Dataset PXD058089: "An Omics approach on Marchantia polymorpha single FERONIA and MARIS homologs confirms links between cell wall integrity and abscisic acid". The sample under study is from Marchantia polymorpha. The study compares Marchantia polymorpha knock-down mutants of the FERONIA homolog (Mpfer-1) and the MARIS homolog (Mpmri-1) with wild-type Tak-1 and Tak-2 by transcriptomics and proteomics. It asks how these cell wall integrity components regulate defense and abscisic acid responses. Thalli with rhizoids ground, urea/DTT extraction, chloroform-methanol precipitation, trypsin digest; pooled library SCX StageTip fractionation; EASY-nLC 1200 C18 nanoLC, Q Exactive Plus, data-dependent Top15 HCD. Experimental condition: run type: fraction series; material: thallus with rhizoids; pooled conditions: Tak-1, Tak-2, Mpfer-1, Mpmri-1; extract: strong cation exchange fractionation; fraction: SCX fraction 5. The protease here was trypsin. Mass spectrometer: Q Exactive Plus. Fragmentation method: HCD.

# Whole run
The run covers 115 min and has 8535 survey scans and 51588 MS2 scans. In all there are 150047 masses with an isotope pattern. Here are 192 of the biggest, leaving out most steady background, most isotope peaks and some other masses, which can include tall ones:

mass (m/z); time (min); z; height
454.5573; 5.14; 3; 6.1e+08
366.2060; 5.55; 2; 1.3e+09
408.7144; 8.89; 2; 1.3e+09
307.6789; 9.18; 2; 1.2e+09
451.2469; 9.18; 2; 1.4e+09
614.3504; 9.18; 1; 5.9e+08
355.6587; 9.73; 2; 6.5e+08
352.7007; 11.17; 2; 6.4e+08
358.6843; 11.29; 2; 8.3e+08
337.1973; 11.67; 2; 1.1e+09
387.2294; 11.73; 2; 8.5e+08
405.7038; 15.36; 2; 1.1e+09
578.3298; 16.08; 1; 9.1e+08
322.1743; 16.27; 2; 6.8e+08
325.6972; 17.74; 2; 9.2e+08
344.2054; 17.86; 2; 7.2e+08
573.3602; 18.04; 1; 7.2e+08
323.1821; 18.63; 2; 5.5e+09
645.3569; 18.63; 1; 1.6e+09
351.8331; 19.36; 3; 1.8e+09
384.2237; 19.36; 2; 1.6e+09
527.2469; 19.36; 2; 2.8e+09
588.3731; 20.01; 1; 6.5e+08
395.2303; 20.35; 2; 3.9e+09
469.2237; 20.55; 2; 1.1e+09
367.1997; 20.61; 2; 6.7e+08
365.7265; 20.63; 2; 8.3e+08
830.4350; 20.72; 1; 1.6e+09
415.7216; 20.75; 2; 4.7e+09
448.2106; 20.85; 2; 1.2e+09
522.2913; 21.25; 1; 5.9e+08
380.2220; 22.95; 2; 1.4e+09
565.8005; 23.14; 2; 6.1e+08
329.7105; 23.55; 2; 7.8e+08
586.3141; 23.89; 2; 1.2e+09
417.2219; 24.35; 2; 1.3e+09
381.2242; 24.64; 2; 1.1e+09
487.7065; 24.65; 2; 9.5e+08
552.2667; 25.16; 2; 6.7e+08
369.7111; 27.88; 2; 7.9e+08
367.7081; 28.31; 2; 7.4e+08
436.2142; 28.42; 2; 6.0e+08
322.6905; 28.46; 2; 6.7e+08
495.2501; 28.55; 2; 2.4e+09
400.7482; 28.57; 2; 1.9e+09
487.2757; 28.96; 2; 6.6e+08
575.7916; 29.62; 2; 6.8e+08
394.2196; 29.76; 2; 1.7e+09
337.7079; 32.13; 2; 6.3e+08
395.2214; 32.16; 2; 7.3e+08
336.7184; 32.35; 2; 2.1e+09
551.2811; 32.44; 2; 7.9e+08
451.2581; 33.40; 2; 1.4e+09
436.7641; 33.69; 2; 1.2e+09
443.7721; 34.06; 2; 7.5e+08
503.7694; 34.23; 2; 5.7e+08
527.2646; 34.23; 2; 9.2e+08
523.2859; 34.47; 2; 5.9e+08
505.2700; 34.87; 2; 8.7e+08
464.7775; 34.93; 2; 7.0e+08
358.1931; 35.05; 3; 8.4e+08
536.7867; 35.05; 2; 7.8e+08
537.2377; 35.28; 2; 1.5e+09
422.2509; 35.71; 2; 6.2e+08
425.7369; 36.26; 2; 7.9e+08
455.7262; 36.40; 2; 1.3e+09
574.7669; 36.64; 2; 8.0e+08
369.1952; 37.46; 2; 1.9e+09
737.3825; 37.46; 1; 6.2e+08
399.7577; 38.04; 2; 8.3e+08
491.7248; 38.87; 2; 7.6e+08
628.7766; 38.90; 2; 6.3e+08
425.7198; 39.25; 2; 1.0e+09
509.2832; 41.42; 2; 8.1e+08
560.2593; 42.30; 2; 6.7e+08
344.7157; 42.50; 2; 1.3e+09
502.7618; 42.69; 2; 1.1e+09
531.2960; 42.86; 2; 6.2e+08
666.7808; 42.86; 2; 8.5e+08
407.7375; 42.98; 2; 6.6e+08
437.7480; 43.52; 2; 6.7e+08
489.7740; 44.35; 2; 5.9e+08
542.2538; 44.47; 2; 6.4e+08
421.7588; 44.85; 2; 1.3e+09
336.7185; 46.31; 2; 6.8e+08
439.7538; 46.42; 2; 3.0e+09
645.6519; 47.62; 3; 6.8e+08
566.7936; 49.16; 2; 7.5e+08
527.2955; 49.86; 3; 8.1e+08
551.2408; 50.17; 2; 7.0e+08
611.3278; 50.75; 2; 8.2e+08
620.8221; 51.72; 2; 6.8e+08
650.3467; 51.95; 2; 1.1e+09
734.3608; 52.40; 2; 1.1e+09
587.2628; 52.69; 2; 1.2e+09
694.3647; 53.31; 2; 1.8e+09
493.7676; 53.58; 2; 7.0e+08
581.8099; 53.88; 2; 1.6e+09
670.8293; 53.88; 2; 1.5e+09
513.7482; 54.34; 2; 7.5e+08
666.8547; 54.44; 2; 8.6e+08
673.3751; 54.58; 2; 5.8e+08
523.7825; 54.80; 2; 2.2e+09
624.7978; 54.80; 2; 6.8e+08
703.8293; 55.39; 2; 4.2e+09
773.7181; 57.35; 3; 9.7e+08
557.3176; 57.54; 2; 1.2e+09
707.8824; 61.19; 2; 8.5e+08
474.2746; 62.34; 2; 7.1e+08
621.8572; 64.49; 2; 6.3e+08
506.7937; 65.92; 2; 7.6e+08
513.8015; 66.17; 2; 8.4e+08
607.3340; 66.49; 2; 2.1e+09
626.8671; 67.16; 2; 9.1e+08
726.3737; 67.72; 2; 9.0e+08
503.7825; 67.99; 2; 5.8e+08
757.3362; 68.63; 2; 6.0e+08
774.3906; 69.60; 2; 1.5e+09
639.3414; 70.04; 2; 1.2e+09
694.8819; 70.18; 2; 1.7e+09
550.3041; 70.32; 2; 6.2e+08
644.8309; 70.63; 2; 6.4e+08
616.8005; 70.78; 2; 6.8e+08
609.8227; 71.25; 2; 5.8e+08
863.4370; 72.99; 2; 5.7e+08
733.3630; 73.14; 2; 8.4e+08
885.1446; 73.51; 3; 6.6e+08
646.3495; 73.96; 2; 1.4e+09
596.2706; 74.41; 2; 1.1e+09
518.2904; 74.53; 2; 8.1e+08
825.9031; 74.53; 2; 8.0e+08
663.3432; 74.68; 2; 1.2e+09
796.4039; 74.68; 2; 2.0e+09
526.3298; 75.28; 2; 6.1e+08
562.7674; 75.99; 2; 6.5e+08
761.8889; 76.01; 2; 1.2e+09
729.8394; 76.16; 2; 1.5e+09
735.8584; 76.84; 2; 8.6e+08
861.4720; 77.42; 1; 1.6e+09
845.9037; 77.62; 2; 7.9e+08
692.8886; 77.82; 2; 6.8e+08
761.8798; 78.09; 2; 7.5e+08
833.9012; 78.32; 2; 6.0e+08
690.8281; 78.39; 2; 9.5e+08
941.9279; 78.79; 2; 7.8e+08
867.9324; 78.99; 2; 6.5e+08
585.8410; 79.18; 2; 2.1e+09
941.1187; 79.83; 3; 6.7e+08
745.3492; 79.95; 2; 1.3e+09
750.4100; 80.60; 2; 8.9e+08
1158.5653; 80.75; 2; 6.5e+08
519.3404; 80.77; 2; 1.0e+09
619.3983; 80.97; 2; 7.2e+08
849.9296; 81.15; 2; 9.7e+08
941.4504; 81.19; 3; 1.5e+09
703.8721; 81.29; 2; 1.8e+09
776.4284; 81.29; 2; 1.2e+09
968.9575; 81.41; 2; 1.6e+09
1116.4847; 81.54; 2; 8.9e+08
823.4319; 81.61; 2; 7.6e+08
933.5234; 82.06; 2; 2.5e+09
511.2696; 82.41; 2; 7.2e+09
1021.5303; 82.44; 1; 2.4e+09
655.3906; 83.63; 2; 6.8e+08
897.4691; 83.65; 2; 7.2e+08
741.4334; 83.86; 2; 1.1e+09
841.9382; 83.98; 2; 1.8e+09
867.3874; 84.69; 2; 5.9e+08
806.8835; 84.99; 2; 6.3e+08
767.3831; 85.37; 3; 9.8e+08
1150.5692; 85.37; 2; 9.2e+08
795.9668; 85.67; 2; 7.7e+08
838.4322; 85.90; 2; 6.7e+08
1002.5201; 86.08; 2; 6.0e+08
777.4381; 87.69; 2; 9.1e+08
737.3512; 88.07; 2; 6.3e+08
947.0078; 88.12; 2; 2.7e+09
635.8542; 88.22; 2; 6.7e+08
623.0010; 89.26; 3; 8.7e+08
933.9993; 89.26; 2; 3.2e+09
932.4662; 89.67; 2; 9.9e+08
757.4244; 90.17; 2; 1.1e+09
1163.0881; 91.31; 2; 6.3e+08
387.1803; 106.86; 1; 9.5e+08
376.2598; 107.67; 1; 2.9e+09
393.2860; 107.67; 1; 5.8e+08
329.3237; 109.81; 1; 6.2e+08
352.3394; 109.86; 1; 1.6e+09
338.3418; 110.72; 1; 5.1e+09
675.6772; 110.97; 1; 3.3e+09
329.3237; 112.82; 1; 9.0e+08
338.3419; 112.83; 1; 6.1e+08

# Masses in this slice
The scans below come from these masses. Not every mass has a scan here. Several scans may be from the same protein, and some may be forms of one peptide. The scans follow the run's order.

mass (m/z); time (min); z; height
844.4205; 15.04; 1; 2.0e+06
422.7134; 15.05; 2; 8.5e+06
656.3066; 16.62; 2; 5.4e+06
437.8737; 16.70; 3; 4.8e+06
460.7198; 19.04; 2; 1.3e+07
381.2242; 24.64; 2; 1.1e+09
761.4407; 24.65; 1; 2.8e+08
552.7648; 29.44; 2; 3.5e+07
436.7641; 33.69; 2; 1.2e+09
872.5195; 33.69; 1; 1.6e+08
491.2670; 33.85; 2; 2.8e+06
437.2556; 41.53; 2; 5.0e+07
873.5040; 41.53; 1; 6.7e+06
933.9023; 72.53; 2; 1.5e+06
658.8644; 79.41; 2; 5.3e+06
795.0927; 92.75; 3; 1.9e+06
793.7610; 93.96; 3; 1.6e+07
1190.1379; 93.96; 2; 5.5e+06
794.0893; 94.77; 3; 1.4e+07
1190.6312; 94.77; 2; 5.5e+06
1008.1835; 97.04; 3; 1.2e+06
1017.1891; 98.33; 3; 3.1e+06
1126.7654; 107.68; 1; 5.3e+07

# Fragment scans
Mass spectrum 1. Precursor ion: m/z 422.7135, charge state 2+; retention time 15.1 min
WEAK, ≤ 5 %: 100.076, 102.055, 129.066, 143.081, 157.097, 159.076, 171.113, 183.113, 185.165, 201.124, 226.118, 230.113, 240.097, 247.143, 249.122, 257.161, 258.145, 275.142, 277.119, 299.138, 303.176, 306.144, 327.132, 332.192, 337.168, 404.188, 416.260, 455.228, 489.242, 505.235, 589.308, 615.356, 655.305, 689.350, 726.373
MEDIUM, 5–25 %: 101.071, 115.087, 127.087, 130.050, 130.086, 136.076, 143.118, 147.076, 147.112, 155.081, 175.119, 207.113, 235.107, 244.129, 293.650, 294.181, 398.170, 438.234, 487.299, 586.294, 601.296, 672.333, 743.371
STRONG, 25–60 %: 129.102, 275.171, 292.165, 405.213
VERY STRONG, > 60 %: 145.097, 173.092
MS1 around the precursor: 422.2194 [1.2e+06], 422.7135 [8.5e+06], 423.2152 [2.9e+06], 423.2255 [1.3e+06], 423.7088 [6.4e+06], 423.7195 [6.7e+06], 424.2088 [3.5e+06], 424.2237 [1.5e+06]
Assignments: 101.07 -> Q immonium | 115.09 -> internal-AA-CO | 129.07 -> y1-H2O | 130.05 -> y1-NH3 | 136.08 -> Y immonium | 143.08 -> internal-AA | 145.10 -> a2 | 147.08 -> y1 | 155.08 -> b2-H2O | 173.09 -> b2 | 207.11 -> internal-AY-CO | 226.12 -> b3-H2O | 235.11 -> internal-AY | 244.13 -> b3 | 257.16 -> y2-H2O | 258.15 -> y2-NH3 | 275.17 -> y2 | 292.17 -> internal-YK | 299.14 -> internal-YY-CO | 306.14 -> internal-AAY | 327.13 -> internal-YY | 398.17 -> internal-AYY | 438.23 -> y3 | 455.23 -> internal-YYK | 601.30 -> y4 | 655.31 -> y5-NH3 | 672.33 -> y5 | 743.37 -> y6
Candidates:
1. TAAYYKQ: very high
Protein: Fructose-bisphosphate aldolase (AXG93_4542s1060, A0A176W271)

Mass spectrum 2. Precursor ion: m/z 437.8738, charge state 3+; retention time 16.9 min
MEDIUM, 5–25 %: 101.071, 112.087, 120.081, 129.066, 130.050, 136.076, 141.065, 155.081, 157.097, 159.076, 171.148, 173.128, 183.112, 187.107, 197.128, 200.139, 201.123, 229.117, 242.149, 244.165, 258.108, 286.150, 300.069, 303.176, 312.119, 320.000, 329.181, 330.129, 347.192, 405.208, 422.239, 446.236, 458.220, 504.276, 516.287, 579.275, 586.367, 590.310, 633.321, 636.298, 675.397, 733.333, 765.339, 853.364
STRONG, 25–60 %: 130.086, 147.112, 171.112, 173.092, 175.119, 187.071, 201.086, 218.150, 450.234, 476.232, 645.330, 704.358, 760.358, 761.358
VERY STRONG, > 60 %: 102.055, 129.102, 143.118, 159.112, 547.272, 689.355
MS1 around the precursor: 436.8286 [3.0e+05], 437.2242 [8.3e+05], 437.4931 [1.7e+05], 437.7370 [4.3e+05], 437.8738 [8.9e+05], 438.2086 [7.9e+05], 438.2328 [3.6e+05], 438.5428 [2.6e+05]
Assignments: 102.06 -> E immonium | 129.10 -> y1-H2O | 130.09 -> y1-NH3 | 136.08 -> Y immonium | 147.11 -> y1 | 200.14 -> y2-H2O | 201.12 -> y2-NH3 | 218.15 -> y2 | 258.11 -> internal-AEG | 312.12 -> internal-EAE-H2O | 329.18 -> y3-H2O | 330.13 -> internal-EAE | 347.19 -> y3 | 422.24 -> a4 | 450.23 -> b4 | 458.22 -> y4-H2O | 476.23 -> y4 | 547.27 -> y5 | 579.28 -> b5 | 636.30 -> b6 | 733.33 -> y7 | 765.34 -> b7
Candidates:
1. KYSAEGEAEEAK: very high
Protein: Fructose-bisphosphate aldolase (AXG93_4542s1060, A0A176W271)

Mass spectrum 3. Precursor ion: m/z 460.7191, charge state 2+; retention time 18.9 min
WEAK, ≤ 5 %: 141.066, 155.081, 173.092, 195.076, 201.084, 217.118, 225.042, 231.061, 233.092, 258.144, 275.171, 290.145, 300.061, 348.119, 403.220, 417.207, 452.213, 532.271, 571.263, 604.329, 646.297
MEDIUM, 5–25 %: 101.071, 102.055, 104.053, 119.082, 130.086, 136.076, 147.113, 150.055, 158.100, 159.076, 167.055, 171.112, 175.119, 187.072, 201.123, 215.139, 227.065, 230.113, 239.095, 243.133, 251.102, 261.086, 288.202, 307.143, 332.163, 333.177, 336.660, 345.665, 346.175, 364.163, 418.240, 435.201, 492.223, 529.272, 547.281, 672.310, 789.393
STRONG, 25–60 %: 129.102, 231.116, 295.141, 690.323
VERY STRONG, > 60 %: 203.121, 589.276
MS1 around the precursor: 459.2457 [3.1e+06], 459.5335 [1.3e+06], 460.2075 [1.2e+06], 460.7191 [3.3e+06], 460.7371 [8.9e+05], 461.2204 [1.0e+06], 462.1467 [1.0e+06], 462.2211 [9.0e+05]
Assignments: 104.05 -> M immonium | 129.10 -> y1-H2O | 130.09 -> y1-NH3 | 147.11 -> y1 | 155.08 -> internal-PG | 201.12 -> internal-VT | 203.12 -> a2 | 231.12 -> b2 | 295.14 -> y6++ | 307.14 -> y2 | 332.16 -> b3 | 336.66 -> y7-H2O++ | 345.67 -> y7++ | 364.16 -> y3 | 435.20 -> y4 | 492.22 -> y5 | 589.28 -> y6 | 672.31 -> y7-H2O | 690.32 -> y7 | 789.39 -> y8
Candidates:
1. MVTPGAGC[Carbamidomethyl]K: very high
Protein: Fructose-bisphosphate aldolase (AXG93_4542s1060, A0A176W271)

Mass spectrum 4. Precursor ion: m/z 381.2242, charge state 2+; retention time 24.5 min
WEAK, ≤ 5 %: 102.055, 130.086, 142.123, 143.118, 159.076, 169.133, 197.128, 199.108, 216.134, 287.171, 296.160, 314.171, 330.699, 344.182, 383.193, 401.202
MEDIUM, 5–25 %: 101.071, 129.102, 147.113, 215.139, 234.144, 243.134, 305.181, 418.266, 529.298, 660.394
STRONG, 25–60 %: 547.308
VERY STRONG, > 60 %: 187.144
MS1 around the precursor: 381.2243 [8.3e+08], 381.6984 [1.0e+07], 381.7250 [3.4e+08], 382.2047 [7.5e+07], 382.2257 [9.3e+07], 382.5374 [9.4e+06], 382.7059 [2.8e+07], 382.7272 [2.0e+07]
Assignments: 102.06 -> E immonium | 129.10 -> y1-H2O | 130.09 -> y1-NH3 | 147.11 -> y1 | 159.08 -> internal-AS | 187.14 -> a2 | 197.13 -> b2-H2O | 215.14 -> b2 | 216.13 -> y2-H2O | 234.14 -> y2 | 243.13 -> internal-LE | 287.17 -> y3-H2O | 296.16 -> internal-EIA-H2O | 305.18 -> y3 | 314.17 -> internal-EIA | 330.70 -> y6++ | 344.18 -> b3 | 401.20 -> internal-EIAS | 418.27 -> y4 | 529.30 -> y5-H2O | 547.31 -> y5 | 660.39 -> y6
Candidates:
1. TLEIASK: very high
Protein: Fructose-bisphosphate aldolase (AXG93_4542s1060, A0A176W271)

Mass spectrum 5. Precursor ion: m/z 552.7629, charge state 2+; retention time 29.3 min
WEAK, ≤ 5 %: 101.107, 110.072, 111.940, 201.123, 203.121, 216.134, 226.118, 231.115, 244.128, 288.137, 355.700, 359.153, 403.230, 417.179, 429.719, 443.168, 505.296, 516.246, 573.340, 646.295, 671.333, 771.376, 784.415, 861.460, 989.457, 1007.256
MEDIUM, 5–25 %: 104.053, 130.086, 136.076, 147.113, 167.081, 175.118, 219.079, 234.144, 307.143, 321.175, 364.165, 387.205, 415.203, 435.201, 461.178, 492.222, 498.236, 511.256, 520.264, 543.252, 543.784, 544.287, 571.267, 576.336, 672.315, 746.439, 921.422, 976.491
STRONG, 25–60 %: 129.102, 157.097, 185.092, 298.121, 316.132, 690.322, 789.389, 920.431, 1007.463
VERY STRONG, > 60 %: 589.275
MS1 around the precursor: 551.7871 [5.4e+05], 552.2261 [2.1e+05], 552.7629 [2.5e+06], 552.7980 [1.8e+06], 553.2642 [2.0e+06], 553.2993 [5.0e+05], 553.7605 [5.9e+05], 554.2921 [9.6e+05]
Compared with scan 3, this peptide measures about 184.09 Da heavier. Shared peaks include that scan's y1, y2, y3, y4, y5, y6, y7 and y8. Shifted by that mass: that scan's b2 to 415.20 (b4 here), b3 to 516.25 (b5 here).
Assignments: 101.11 -> K immonium | 104.05 -> M immonium | 129.10 -> y1-H2O | 130.09 -> y1-NH3 | 147.11 -> y1 | 157.10 -> a2 | 167.08 -> b2-H2O | 185.09 -> b2 | 201.12 -> internal-VT | 203.12 -> internal-MV-CO | 219.08 -> internal-SM | 226.12 -> internal-PGA | 231.12 -> internal-MV | 288.14 -> a3 | 298.12 -> b3-H2O | 307.14 -> y2 | 316.13 -> b3 | 364.17 -> y3 | 387.21 -> a4 | 415.20 -> b4 | 435.20 -> y4 | 443.17 -> internal-PGAGC[Carbamidomethyl] | 492.22 -> y5 | 498.24 -> b5-H2O | 516.25 -> b5 | 589.28 -> y6 | 672.32 -> y7-H2O | 690.32 -> y7 | 771.38 -> y8-H2O | 789.39 -> y8 | 920.43 -> y9 | 989.46 -> y10-H2O | 1007.46 -> y10
Candidates:
1. PSMVTPGAGC[Carbamidomethyl]K: very high
Protein: Fructose-bisphosphate aldolase (AXG93_4542s1060, A0A176W271)

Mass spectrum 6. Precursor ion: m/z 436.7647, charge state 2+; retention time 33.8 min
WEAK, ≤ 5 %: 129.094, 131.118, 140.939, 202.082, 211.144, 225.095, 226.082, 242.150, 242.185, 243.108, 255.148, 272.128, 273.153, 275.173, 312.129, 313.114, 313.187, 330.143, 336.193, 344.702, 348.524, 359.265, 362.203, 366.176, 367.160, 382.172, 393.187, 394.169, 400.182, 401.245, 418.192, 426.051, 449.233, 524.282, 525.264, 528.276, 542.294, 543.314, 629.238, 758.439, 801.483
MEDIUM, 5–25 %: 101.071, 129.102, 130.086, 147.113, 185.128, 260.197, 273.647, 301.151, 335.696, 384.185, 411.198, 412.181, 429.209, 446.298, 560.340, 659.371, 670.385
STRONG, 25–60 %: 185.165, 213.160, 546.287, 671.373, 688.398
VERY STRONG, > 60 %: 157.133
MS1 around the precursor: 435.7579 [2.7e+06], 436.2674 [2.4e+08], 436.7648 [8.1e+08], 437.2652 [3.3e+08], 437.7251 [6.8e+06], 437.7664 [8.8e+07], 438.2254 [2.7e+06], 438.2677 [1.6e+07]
Assignments: 101.07 -> Q immonium | 129.10 -> y1-H2O | 130.09 -> y1-NH3 | 147.11 -> y1 | 157.13 -> a2 | 185.13 -> b2 | 185.17 -> internal-VL-CO | 202.08 -> internal-NS | 213.16 -> internal-VL | 242.15 -> internal-LQ | 242.19 -> y2-H2O | 243.11 -> internal-QN | 260.20 -> y2 | 301.15 -> internal-NSV | 312.13 -> internal-QNS-H2O | 313.19 -> b3 | 330.14 -> internal-QNS | 335.70 -> y6-H2O++ | 336.19 -> y6-NH3++ | 344.70 -> y6++ | 359.27 -> y3 | 401.25 -> y7++ | 429.21 -> internal-QNSV | 446.30 -> y4 | 543.31 -> y5-NH3 | 560.34 -> y5 | 670.39 -> y6-H2O | 671.37 -> y6-NH3 | 688.40 -> y6 | 801.48 -> y7
Candidates:
1. ALQNSVLK: very high
Protein: Fructose-bisphosphate aldolase (AXG93_4542s1060, A0A176W271)

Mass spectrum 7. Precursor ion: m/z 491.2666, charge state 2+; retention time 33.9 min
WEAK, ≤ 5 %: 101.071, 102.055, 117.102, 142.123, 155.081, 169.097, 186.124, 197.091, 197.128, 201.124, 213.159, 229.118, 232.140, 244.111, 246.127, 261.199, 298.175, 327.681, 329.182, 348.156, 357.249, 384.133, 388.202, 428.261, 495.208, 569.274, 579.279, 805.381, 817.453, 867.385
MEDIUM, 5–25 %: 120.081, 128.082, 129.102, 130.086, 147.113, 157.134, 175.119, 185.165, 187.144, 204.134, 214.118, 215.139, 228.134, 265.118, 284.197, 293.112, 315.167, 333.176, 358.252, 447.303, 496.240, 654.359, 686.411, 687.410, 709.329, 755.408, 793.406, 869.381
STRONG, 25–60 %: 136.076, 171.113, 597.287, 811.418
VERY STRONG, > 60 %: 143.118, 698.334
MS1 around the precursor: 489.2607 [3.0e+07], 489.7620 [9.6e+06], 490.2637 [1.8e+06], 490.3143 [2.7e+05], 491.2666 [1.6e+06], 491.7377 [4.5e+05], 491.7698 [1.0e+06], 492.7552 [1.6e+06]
Assignments: 102.06 -> E immonium | 129.10 -> y1-H2O | 130.09 -> y1-NH3 | 136.08 -> Y immonium | 143.12 -> a2 | 147.11 -> y1 | 171.11 -> b2 | 185.17 -> internal-VI-CO | 186.12 -> y2-H2O | 187.14 -> internal-IT-CO | 197.13 -> internal-IT-H2O | 204.13 -> y2 | 213.16 -> internal-VI | 215.14 -> internal-IT | 265.12 -> internal-TY | 284.20 -> b3 | 293.11 -> internal-YE | 315.17 -> y3-H2O | 333.18 -> y3 | 495.21 -> internal-TTYE | 496.24 -> y4 | 579.28 -> y5-H2O | 597.29 -> y5 | 698.33 -> y6 | 793.41 -> y7-H2O | 811.42 -> y7
Candidates:
1. AVITTYEGK: very high
Protein: WRKY domain-containing protein (AXG93_3846s1090, A0A176VKW7)

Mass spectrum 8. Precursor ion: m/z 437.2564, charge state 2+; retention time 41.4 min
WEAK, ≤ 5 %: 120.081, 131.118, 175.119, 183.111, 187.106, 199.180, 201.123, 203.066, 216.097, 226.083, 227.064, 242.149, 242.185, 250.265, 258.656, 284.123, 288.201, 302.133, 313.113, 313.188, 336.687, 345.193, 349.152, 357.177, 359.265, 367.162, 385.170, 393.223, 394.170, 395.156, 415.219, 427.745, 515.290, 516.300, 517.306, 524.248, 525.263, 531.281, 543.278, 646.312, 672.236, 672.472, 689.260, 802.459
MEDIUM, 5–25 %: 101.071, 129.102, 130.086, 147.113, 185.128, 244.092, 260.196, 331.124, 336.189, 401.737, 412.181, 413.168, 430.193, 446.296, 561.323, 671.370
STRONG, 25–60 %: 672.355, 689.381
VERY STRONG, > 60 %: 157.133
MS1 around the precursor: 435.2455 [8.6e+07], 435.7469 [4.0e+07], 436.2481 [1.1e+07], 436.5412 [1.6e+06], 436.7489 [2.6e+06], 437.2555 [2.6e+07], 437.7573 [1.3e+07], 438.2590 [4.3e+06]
Relative to scan 6, this peptide measures about 0.98 Da heavier. Recurring here: that scan's b2, b3, y1, y2, y3 and y4. Moved by the same mass, divided by the ion's charge: scan 6's y5 to 561.32, y6 to 689.38, y6++ to 345.19, y7 to 802.46, y7++ to 401.74.
Assignments: 101.07 -> Q immonium | 129.10 -> y1-H2O | 130.09 -> y1-NH3 | 147.11 -> y1 | 157.13 -> a2 | 185.13 -> b2 | 187.11 -> internal-SV | 203.07 -> internal-N[Deamidated]S | 216.10 -> internal-QN[Deamidated]-CO | 242.15 -> internal-LQ | 242.19 -> y2-H2O | 244.09 -> internal-QN[Deamidated] | 260.20 -> y2 | 284.12 -> internal-N[Deamidated]SV-H2O | 302.13 -> internal-N[Deamidated]SV | 313.11 -> internal-QN[Deamidated]S-H2O | 313.19 -> b3 | 331.12 -> internal-QN[Deamidated]S | 336.19 -> y6-H2O++ | 345.19 -> y6++ | 357.18 -> internal-LQN[Deamidated] | 359.27 -> y3 | 393.22 -> y7-NH3++ | 401.74 -> y7++ | 415.22 -> internal-N[Deamidated]SVL | 430.19 -> internal-QN[Deamidated]SV | 446.30 -> y4 | 561.32 -> y5 | 671.37 -> y6-H2O | 672.36 -> y6-NH3 | 689.38 -> y6 | 802.46 -> y7
Candidates:
1. ALQN[Deamidated]SVLK: very high
Protein: Fructose-bisphosphate aldolase (AXG93_4542s1060, A0A176W271)

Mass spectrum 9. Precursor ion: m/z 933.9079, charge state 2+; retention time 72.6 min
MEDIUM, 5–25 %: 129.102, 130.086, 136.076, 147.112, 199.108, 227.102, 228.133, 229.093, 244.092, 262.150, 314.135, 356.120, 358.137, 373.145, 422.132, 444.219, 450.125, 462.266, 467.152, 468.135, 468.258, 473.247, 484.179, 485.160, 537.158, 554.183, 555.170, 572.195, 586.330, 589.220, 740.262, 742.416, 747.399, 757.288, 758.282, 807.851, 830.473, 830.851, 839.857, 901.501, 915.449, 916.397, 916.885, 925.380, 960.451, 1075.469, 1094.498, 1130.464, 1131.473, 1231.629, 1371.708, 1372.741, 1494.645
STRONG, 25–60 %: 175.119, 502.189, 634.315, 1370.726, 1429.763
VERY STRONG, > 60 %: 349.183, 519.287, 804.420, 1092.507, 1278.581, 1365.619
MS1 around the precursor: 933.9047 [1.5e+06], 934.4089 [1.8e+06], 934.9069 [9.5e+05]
Assignments: 175.12 -> y1 | 229.09 -> internal-NN | 244.09 -> internal-NE | 262.15 -> y2 | 349.18 -> y3 | 356.12 -> b4-NH3 | 358.14 -> internal-NNE | 373.15 -> b4 | 462.27 -> y4 | 484.18 -> b5-H2O | 485.16 -> b5-NH3 | 502.19 -> b5 | 519.29 -> y5 | 572.20 -> b6-NH3 | 589.22 -> b6 | 634.32 -> y6 | 747.40 -> y7 | 757.29 -> b7-H2O | 804.42 -> y8 | 915.45 -> y9-NH3 | 1092.51 -> y10 | 1278.58 -> y11 | 1365.62 -> y12
Candidates:
1. GSNNESWC[Carbamidomethyl]QGLDGLSSR: very high
Protein: Fructose-bisphosphate aldolase (AXG93_4542s1060, A0A176W271)

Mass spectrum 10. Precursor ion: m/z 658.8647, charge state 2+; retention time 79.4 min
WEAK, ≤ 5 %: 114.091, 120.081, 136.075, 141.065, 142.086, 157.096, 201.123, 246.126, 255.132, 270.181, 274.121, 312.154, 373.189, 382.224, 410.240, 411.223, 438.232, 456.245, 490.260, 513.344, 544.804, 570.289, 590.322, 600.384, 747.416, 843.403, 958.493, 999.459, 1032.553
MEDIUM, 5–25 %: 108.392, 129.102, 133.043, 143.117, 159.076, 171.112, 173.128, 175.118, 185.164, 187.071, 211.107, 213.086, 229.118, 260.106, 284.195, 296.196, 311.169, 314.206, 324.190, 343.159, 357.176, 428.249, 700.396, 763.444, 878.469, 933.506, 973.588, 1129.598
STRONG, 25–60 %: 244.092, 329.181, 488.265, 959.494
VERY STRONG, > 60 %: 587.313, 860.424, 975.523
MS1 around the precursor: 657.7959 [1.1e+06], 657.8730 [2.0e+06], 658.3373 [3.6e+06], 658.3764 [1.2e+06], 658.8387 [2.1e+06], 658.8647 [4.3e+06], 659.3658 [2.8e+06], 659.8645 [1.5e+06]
Assignments: 114.09 -> a1 | 136.08 -> Y immonium | 142.09 -> b1 | 175.12 -> y1 | 201.12 -> a2 | 211.11 -> b2-H2O | 229.12 -> b2 | 314.21 -> a3 | 324.19 -> b3-H2O | 382.22 -> y6++ | 488.27 -> y8++ | 513.34 -> y4 | 544.80 -> y9++ | 600.38 -> y5 | 763.44 -> y6 | 878.47 -> y7 | 958.49 -> y8-NH3 | 975.52 -> y8
Candidates:
1. [Acetyl]-VSIPDYSPLKR: very high
Protein: Uncharacterized protein (AXG93_4079s1300, A0A176VT94)
Probable co-eluting peptide: GEGLVC[Carbamidomethyl]LPSLDR, charge 2, m/z 658.34; its peaks: 187.07 -> b2 | 244.09 -> b3 | 357.18 -> b4 | 456.25 -> b5 | 490.26 -> y4 | 587.31 -> y5 | 700.40 -> y6 | 860.42 -> y7 | 959.49 -> y8 | 1129.60 -> y10

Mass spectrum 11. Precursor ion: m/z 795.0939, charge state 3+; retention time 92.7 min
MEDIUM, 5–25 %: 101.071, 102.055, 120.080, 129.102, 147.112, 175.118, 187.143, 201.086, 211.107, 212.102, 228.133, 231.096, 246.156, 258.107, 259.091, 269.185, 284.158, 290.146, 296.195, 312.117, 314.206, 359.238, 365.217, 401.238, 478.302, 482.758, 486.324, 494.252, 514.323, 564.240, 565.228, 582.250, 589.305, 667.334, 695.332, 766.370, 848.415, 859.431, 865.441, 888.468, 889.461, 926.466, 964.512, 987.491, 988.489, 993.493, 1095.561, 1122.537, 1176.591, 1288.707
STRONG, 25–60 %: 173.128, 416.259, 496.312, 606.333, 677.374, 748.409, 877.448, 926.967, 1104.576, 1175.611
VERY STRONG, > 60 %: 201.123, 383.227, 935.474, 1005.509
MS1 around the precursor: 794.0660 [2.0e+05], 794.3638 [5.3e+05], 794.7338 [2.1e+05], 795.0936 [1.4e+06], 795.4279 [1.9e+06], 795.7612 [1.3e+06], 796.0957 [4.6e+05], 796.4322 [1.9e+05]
Assignments: 101.07 -> Q immonium | 102.06 -> E immonium | 173.13 -> a2 | 175.12 -> y1 | 201.09 -> internal-EA | 201.12 -> b2 | 212.10 -> internal-PN | 228.13 -> internal-VQ | 246.16 -> y2 | 258.11 -> internal-QE | 296.20 -> b3-H2O | 314.21 -> b3 | 359.24 -> y3 | 383.23 -> b4-H2O | 401.24 -> b4 | 416.26 -> y4 | 486.32 -> a5 | 494.25 -> y9-H2O++ | 496.31 -> b5-H2O | 514.32 -> b5 | 582.25 -> internal-PNGPSE | 589.31 -> y5-NH3 | 606.33 -> y5 | 677.37 -> y6 | 748.41 -> y7 | 859.43 -> y8-H2O | 877.45 -> y8 | 926.47 -> y18-H2O++ | 926.97 -> y18-NH3++ | 935.47 -> y18++ | 987.49 -> y9-H2O | 988.49 -> y9-NH3 | 1005.51 -> y9 | 1095.56 -> b11 | 1104.58 -> y10 | 1175.61 -> y11 | 1288.71 -> y12
Candidates:
1. TVISIPNGPSELAVQEAAW[Trp->Kynurenin]GLAR: high
Protein: Fructose-bisphosphate aldolase (AXG93_4542s1060, A0A176W271)

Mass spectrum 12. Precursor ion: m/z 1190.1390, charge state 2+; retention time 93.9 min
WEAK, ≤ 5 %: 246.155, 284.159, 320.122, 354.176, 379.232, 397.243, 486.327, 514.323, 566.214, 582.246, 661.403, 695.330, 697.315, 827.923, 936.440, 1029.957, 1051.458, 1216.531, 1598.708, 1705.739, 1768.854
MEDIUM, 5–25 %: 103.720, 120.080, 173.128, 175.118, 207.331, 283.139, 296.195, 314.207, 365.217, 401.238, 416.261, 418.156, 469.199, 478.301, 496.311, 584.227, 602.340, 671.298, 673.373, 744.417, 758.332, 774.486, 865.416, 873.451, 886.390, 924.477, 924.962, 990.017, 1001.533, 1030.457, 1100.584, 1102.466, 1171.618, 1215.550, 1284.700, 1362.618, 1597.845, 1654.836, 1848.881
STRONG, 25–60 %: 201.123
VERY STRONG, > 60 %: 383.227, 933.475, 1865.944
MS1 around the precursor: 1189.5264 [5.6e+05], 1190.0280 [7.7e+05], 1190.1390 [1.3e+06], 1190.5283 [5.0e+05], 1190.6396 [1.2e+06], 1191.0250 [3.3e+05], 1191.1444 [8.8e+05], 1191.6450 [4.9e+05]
Compared with scan 11, this peptide measures about 4.00 Da lighter. Recurring here: scan 11's b2, b3, b4, b5, y1, y2 and y4. Moved by the same mass: that scan's y5 to 602.34, y6 to 673.37, y7 to 744.42, y8 to 873.45, y10 to 1100.58.
Assignments: 173.13 -> a2 | 175.12 -> y1 | 201.12 -> b2 | 246.16 -> y2 | 296.20 -> b3-H2O | 314.21 -> b3 | 383.23 -> b4-H2O | 401.24 -> b4 | 416.26 -> y4 | 486.33 -> a5 | 496.31 -> b5-H2O | 514.32 -> b5 | 582.25 -> internal-PNGPSE | 602.34 -> y5 | 673.37 -> y6 | 744.42 -> y7 | 827.92 -> y16++ | 873.45 -> y8 | 924.48 -> y18-H2O++ | 924.96 -> y18-NH3++ | 933.48 -> y18++ | 990.02 -> y19++ | 1100.58 -> y10 | 1171.62 -> y11 | 1284.70 -> y12 | 1597.85 -> y15 | 1654.84 -> y16 | 1865.94 -> y18
Candidates:
1. TVISIPNGPSELAVQEAAWGLAR: very high
Protein: Fructose-bisphosphate aldolase (AXG93_4542s1060, A0A176W271)

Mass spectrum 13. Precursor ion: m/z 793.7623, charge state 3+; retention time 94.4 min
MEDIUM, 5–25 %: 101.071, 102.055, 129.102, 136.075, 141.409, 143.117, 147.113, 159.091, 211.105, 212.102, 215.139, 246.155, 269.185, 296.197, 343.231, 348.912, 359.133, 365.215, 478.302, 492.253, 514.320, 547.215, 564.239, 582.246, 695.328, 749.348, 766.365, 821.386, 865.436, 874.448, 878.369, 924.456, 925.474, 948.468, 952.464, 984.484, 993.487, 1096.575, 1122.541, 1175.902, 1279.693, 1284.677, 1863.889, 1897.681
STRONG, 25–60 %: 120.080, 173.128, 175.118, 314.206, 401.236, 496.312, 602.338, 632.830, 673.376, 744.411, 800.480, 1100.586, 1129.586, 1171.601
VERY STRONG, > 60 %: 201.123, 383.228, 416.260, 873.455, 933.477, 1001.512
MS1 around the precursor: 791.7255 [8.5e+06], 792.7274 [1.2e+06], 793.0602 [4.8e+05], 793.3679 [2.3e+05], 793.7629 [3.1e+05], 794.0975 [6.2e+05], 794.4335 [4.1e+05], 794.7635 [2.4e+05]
Same neutral mass as scan 12, in a different charge state and at about the same time. The peaks in common include that scan's y2, y4, y5, y6, y7, y8, y10 and y18++.
Assignments: 101.07 -> Q immonium | 102.06 -> E immonium | 159.09 -> W immonium | 173.13 -> a2 | 175.12 -> y1 | 201.12 -> b2 | 212.10 -> internal-PN | 246.16 -> y2 | 296.20 -> b3-H2O | 314.21 -> b3 | 383.23 -> b4-H2O | 401.24 -> b4 | 416.26 -> y4 | 492.25 -> y9-H2O++ | 496.31 -> b5-H2O | 514.32 -> b5 | 582.25 -> internal-PNGPSE | 602.34 -> y5 | 673.38 -> y6 | 744.41 -> y7 | 873.46 -> y8 | 933.48 -> y18++ | 984.48 -> y9-NH3 | 1001.51 -> y9 | 1100.59 -> y10 | 1279.69 -> b13
Candidates:
1. TVISIPNGPSELAVQEAAWGLAR: very high
Protein: Fructose-bisphosphate aldolase (AXG93_4542s1060, A0A176W271)

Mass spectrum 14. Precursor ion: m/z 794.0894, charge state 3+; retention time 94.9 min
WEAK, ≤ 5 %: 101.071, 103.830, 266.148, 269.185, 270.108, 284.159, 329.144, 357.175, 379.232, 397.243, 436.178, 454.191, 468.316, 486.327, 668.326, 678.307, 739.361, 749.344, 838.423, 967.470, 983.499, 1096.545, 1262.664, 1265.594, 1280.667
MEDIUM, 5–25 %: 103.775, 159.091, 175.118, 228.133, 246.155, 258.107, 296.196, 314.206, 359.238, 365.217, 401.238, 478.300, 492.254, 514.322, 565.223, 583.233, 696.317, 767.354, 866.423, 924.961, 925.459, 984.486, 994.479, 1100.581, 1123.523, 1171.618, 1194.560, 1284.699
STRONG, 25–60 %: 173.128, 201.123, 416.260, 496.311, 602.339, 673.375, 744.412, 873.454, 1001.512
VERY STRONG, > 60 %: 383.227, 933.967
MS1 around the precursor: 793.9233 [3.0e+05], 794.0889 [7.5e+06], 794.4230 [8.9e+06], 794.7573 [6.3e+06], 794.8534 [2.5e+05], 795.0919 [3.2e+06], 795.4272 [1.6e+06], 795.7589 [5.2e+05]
Against scan 13, the neutral mass is about 0.98 Da heavier. Recurring here: that scan's y2, y4, y5, y6, y7, y8, y9 and y10. Shifted by that mass, divided by the ion's charge: scan 13's b13 to 1280.67, y18++ to 933.97.
Assignments: 101.07 -> Q immonium | 159.09 -> W immonium | 173.13 -> a2 | 175.12 -> y1 | 201.12 -> b2 | 228.13 -> internal-VQ | 246.16 -> y2 | 258.11 -> internal-QE | 270.11 -> internal-PN[Deamidated]G | 296.20 -> b3-H2O | 314.21 -> b3 | 329.14 -> internal-QEA | 357.18 -> internal-VQE | 359.24 -> y3 | 383.23 -> b4-H2O | 401.24 -> b4 | 416.26 -> y4 | 454.19 -> internal-PN[Deamidated]GPS | 486.33 -> a5 | 492.25 -> y9-H2O++ | 496.31 -> b5-H2O | 514.32 -> b5 | 583.23 -> internal-PN[Deamidated]GPSE | 602.34 -> y5 | 673.38 -> y6 | 744.41 -> y7 | 873.45 -> y8 | 924.96 -> y18-H2O++ | 925.46 -> y18-NH3++ | 933.97 -> y18++ | 983.50 -> y9-H2O | 984.49 -> y9-NH3 | 1001.51 -> y9 | 1096.55 -> b11 | 1100.58 -> y10 | 1171.62 -> y11 | 1262.66 -> b13-H2O | 1280.67 -> b13 | 1284.70 -> y12
Candidates:
1. TVISIPN[Deamidated]GPSELAVQEAAWGLAR: high
Protein: Fructose-bisphosphate aldolase (AXG93_4542s1060, A0A176W271)

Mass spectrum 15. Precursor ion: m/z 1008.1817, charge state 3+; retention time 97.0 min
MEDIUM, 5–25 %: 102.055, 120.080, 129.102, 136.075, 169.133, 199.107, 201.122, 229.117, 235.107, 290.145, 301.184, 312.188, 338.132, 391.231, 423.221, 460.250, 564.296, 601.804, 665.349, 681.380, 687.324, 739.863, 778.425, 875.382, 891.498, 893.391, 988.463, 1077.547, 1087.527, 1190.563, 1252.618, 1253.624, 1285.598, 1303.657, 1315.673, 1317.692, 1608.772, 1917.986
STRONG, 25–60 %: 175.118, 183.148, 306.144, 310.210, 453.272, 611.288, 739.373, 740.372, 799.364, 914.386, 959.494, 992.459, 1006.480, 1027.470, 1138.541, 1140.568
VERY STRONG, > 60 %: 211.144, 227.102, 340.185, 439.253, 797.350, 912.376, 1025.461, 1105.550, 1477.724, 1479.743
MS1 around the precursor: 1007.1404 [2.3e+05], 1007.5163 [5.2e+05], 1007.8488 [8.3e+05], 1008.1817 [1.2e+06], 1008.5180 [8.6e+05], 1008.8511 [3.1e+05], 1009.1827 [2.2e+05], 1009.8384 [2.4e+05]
Assignments: 102.06 -> E immonium | 136.08 -> Y immonium | 175.12 -> y1 | 235.11 -> b2 | 290.15 -> y2 | 306.14 -> b3 | 310.21 -> internal-LVP | 340.19 -> internal-PEI | 439.25 -> internal-PIVE | 453.27 -> internal-PEIL | 460.25 -> y4 | 665.35 -> internal-PIVEPE | 681.38 -> internal-PEILLD | 740.37 -> y13++ | 799.36 -> y7 | 875.38 -> b9-H2O | 893.39 -> b9 | 914.39 -> y8 | 959.49 -> y17++ | 988.46 -> b10-H2O | 1006.48 -> b10 | 1027.47 -> y9 | 1077.55 -> a11 | 1087.53 -> b11-H2O | 1105.55 -> b11 | 1140.57 -> y10 | 1253.62 -> y11 | 1315.67 -> b13 | 1479.74 -> y13 | 1608.77 -> y14 | 1917.99 -> y17
Candidates:
1. YAAISQDSGLVPIVEPEILLDGEH[Oxidation]GIDR: moderate
Protein: Fructose-bisphosphate aldolase (AXG93_4542s1060, A0A176W271), if the peptide is right

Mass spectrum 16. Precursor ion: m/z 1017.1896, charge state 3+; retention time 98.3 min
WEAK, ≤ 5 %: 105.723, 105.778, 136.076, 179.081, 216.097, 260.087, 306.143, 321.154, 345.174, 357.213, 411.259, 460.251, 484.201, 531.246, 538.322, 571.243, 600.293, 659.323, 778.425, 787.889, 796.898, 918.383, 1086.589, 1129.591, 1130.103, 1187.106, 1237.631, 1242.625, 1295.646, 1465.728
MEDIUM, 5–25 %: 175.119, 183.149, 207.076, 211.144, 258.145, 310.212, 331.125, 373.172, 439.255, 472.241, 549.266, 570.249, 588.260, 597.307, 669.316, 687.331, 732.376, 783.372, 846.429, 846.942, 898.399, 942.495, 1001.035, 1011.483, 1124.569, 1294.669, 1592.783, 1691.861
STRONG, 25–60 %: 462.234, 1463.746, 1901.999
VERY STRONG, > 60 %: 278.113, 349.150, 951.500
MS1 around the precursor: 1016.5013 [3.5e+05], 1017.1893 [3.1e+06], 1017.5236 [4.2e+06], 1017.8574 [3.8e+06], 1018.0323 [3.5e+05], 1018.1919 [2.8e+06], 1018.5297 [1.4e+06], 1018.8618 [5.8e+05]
Assignments: 136.08 -> Y immonium | 175.12 -> y1 | 179.08 -> a1 | 183.15 -> internal-PI-CO | 207.08 -> b1 | 211.14 -> internal-PI | 216.10 -> internal-SQ | 258.15 -> internal-SGL | 260.09 -> internal-DSG | 278.11 -> b2 | 310.21 -> internal-LVP | 321.15 -> a3 | 331.13 -> internal-SQD | 349.15 -> b3 | 357.21 -> internal-SGLV | 373.17 -> internal-DSGL | 439.26 -> internal-PIVE | 460.25 -> y4 | 462.23 -> b4 | 549.27 -> b5 | 597.31 -> y5 | 732.38 -> y13++ | 783.37 -> y7 | 787.89 -> y14-H2O++ | 796.90 -> y14++ | 846.43 -> y15++ | 898.40 -> y8 | 942.50 -> y17-H2O++ | 951.50 -> y17++ | 1001.04 -> y18++ | 1011.48 -> y9 | 1124.57 -> y10 | 1187.11 -> y22++ | 1242.63 -> y23-NH3++ | 1294.67 -> y24++ | 1295.65 -> b24++ | 1463.75 -> y13 | 1592.78 -> y14 | 1691.86 -> y15 | 1902.00 -> y17
Candidates:
1. [Carbamyl]-YAAISQDSGLVPIVEPEILLDGEHGIDR: high
Protein: Fructose-bisphosphate aldolase (AXG93_4542s1060, A0A176W271)

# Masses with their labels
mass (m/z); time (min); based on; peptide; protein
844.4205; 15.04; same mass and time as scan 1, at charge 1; TAAYYKQ; Fructose-bisphosphate aldolase (A0A176W271)
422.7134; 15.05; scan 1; TAAYYKQ; Fructose-bisphosphate aldolase (A0A176W271)
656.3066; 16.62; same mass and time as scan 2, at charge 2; KYSAEGEAEEAK; Fructose-bisphosphate aldolase (A0A176W271)
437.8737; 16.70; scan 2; KYSAEGEAEEAK; Fructose-bisphosphate aldolase (A0A176W271)
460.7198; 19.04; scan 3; MVTPGAGC[Carbamidomethyl]K; Fructose-bisphosphate aldolase (A0A176W271)
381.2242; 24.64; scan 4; TLEIASK; Fructose-bisphosphate aldolase (A0A176W271)
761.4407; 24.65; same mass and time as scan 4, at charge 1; TLEIASK; Fructose-bisphosphate aldolase (A0A176W271)
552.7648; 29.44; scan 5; PSMVTPGAGC[Carbamidomethyl]K; Fructose-bisphosphate aldolase (A0A176W271)
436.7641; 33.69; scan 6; ALQNSVLK; Fructose-bisphosphate aldolase (A0A176W271)
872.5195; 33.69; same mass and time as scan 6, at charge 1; ALQNSVLK; Fructose-bisphosphate aldolase (A0A176W271)
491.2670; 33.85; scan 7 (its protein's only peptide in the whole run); AVITTYEGK; WRKY domain-containing protein (A0A176VKW7) (rests on one peptide)
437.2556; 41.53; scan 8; ALQN[Deamidated]SVLK; Fructose-bisphosphate aldolase (A0A176W271)
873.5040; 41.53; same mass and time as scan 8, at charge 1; ALQN[Deamidated]SVLK; Fructose-bisphosphate aldolase (A0A176W271)
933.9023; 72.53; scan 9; GSNNESWC[Carbamidomethyl]QGLDGLSSR; Fructose-bisphosphate aldolase (A0A176W271)
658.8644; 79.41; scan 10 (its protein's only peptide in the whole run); [Acetyl]-VSIPDYSPLKR; Uncharacterized protein (A0A176VT94) (rests on one peptide)
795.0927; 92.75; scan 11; TVISIPNGPSELAVQEAAW[Trp->Kynurenin]GLAR; Fructose-bisphosphate aldolase (A0A176W271)
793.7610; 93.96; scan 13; TVISIPNGPSELAVQEAAWGLAR; Fructose-bisphosphate aldolase (A0A176W271)
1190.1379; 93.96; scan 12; TVISIPNGPSELAVQEAAWGLAR; Fructose-bisphosphate aldolase (A0A176W271)
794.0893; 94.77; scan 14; TVISIPN[Deamidated]GPSELAVQEAAWGLAR; Fructose-bisphosphate aldolase (A0A176W271)
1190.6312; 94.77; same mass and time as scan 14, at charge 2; TVISIPN[Deamidated]GPSELAVQEAAWGLAR; Fructose-bisphosphate aldolase (A0A176W271)
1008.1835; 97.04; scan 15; YAAISQDSGLVPIVEPEILLDGEH[Oxidation]GIDR (uncertain); Fructose-bisphosphate aldolase (A0A176W271), if the peptide is right
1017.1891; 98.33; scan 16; [Carbamyl]-YAAISQDSGLVPIVEPEILLDGEHGIDR; Fructose-bisphosphate aldolase (A0A176W271)
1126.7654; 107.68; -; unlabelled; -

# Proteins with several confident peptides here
- Scans 1, 2, 3, 4, 5, 6, 8, 9, 11, 12, 13, 14 and 16: 9 peptides of Fructose-bisphosphate aldolase (AXG93_4542s1060, A0A176W271). These scans cover residues 156-179, 188-245, 268-278, 340-347 and 377-388 of its 398 residues. Scan 15 may belong here too.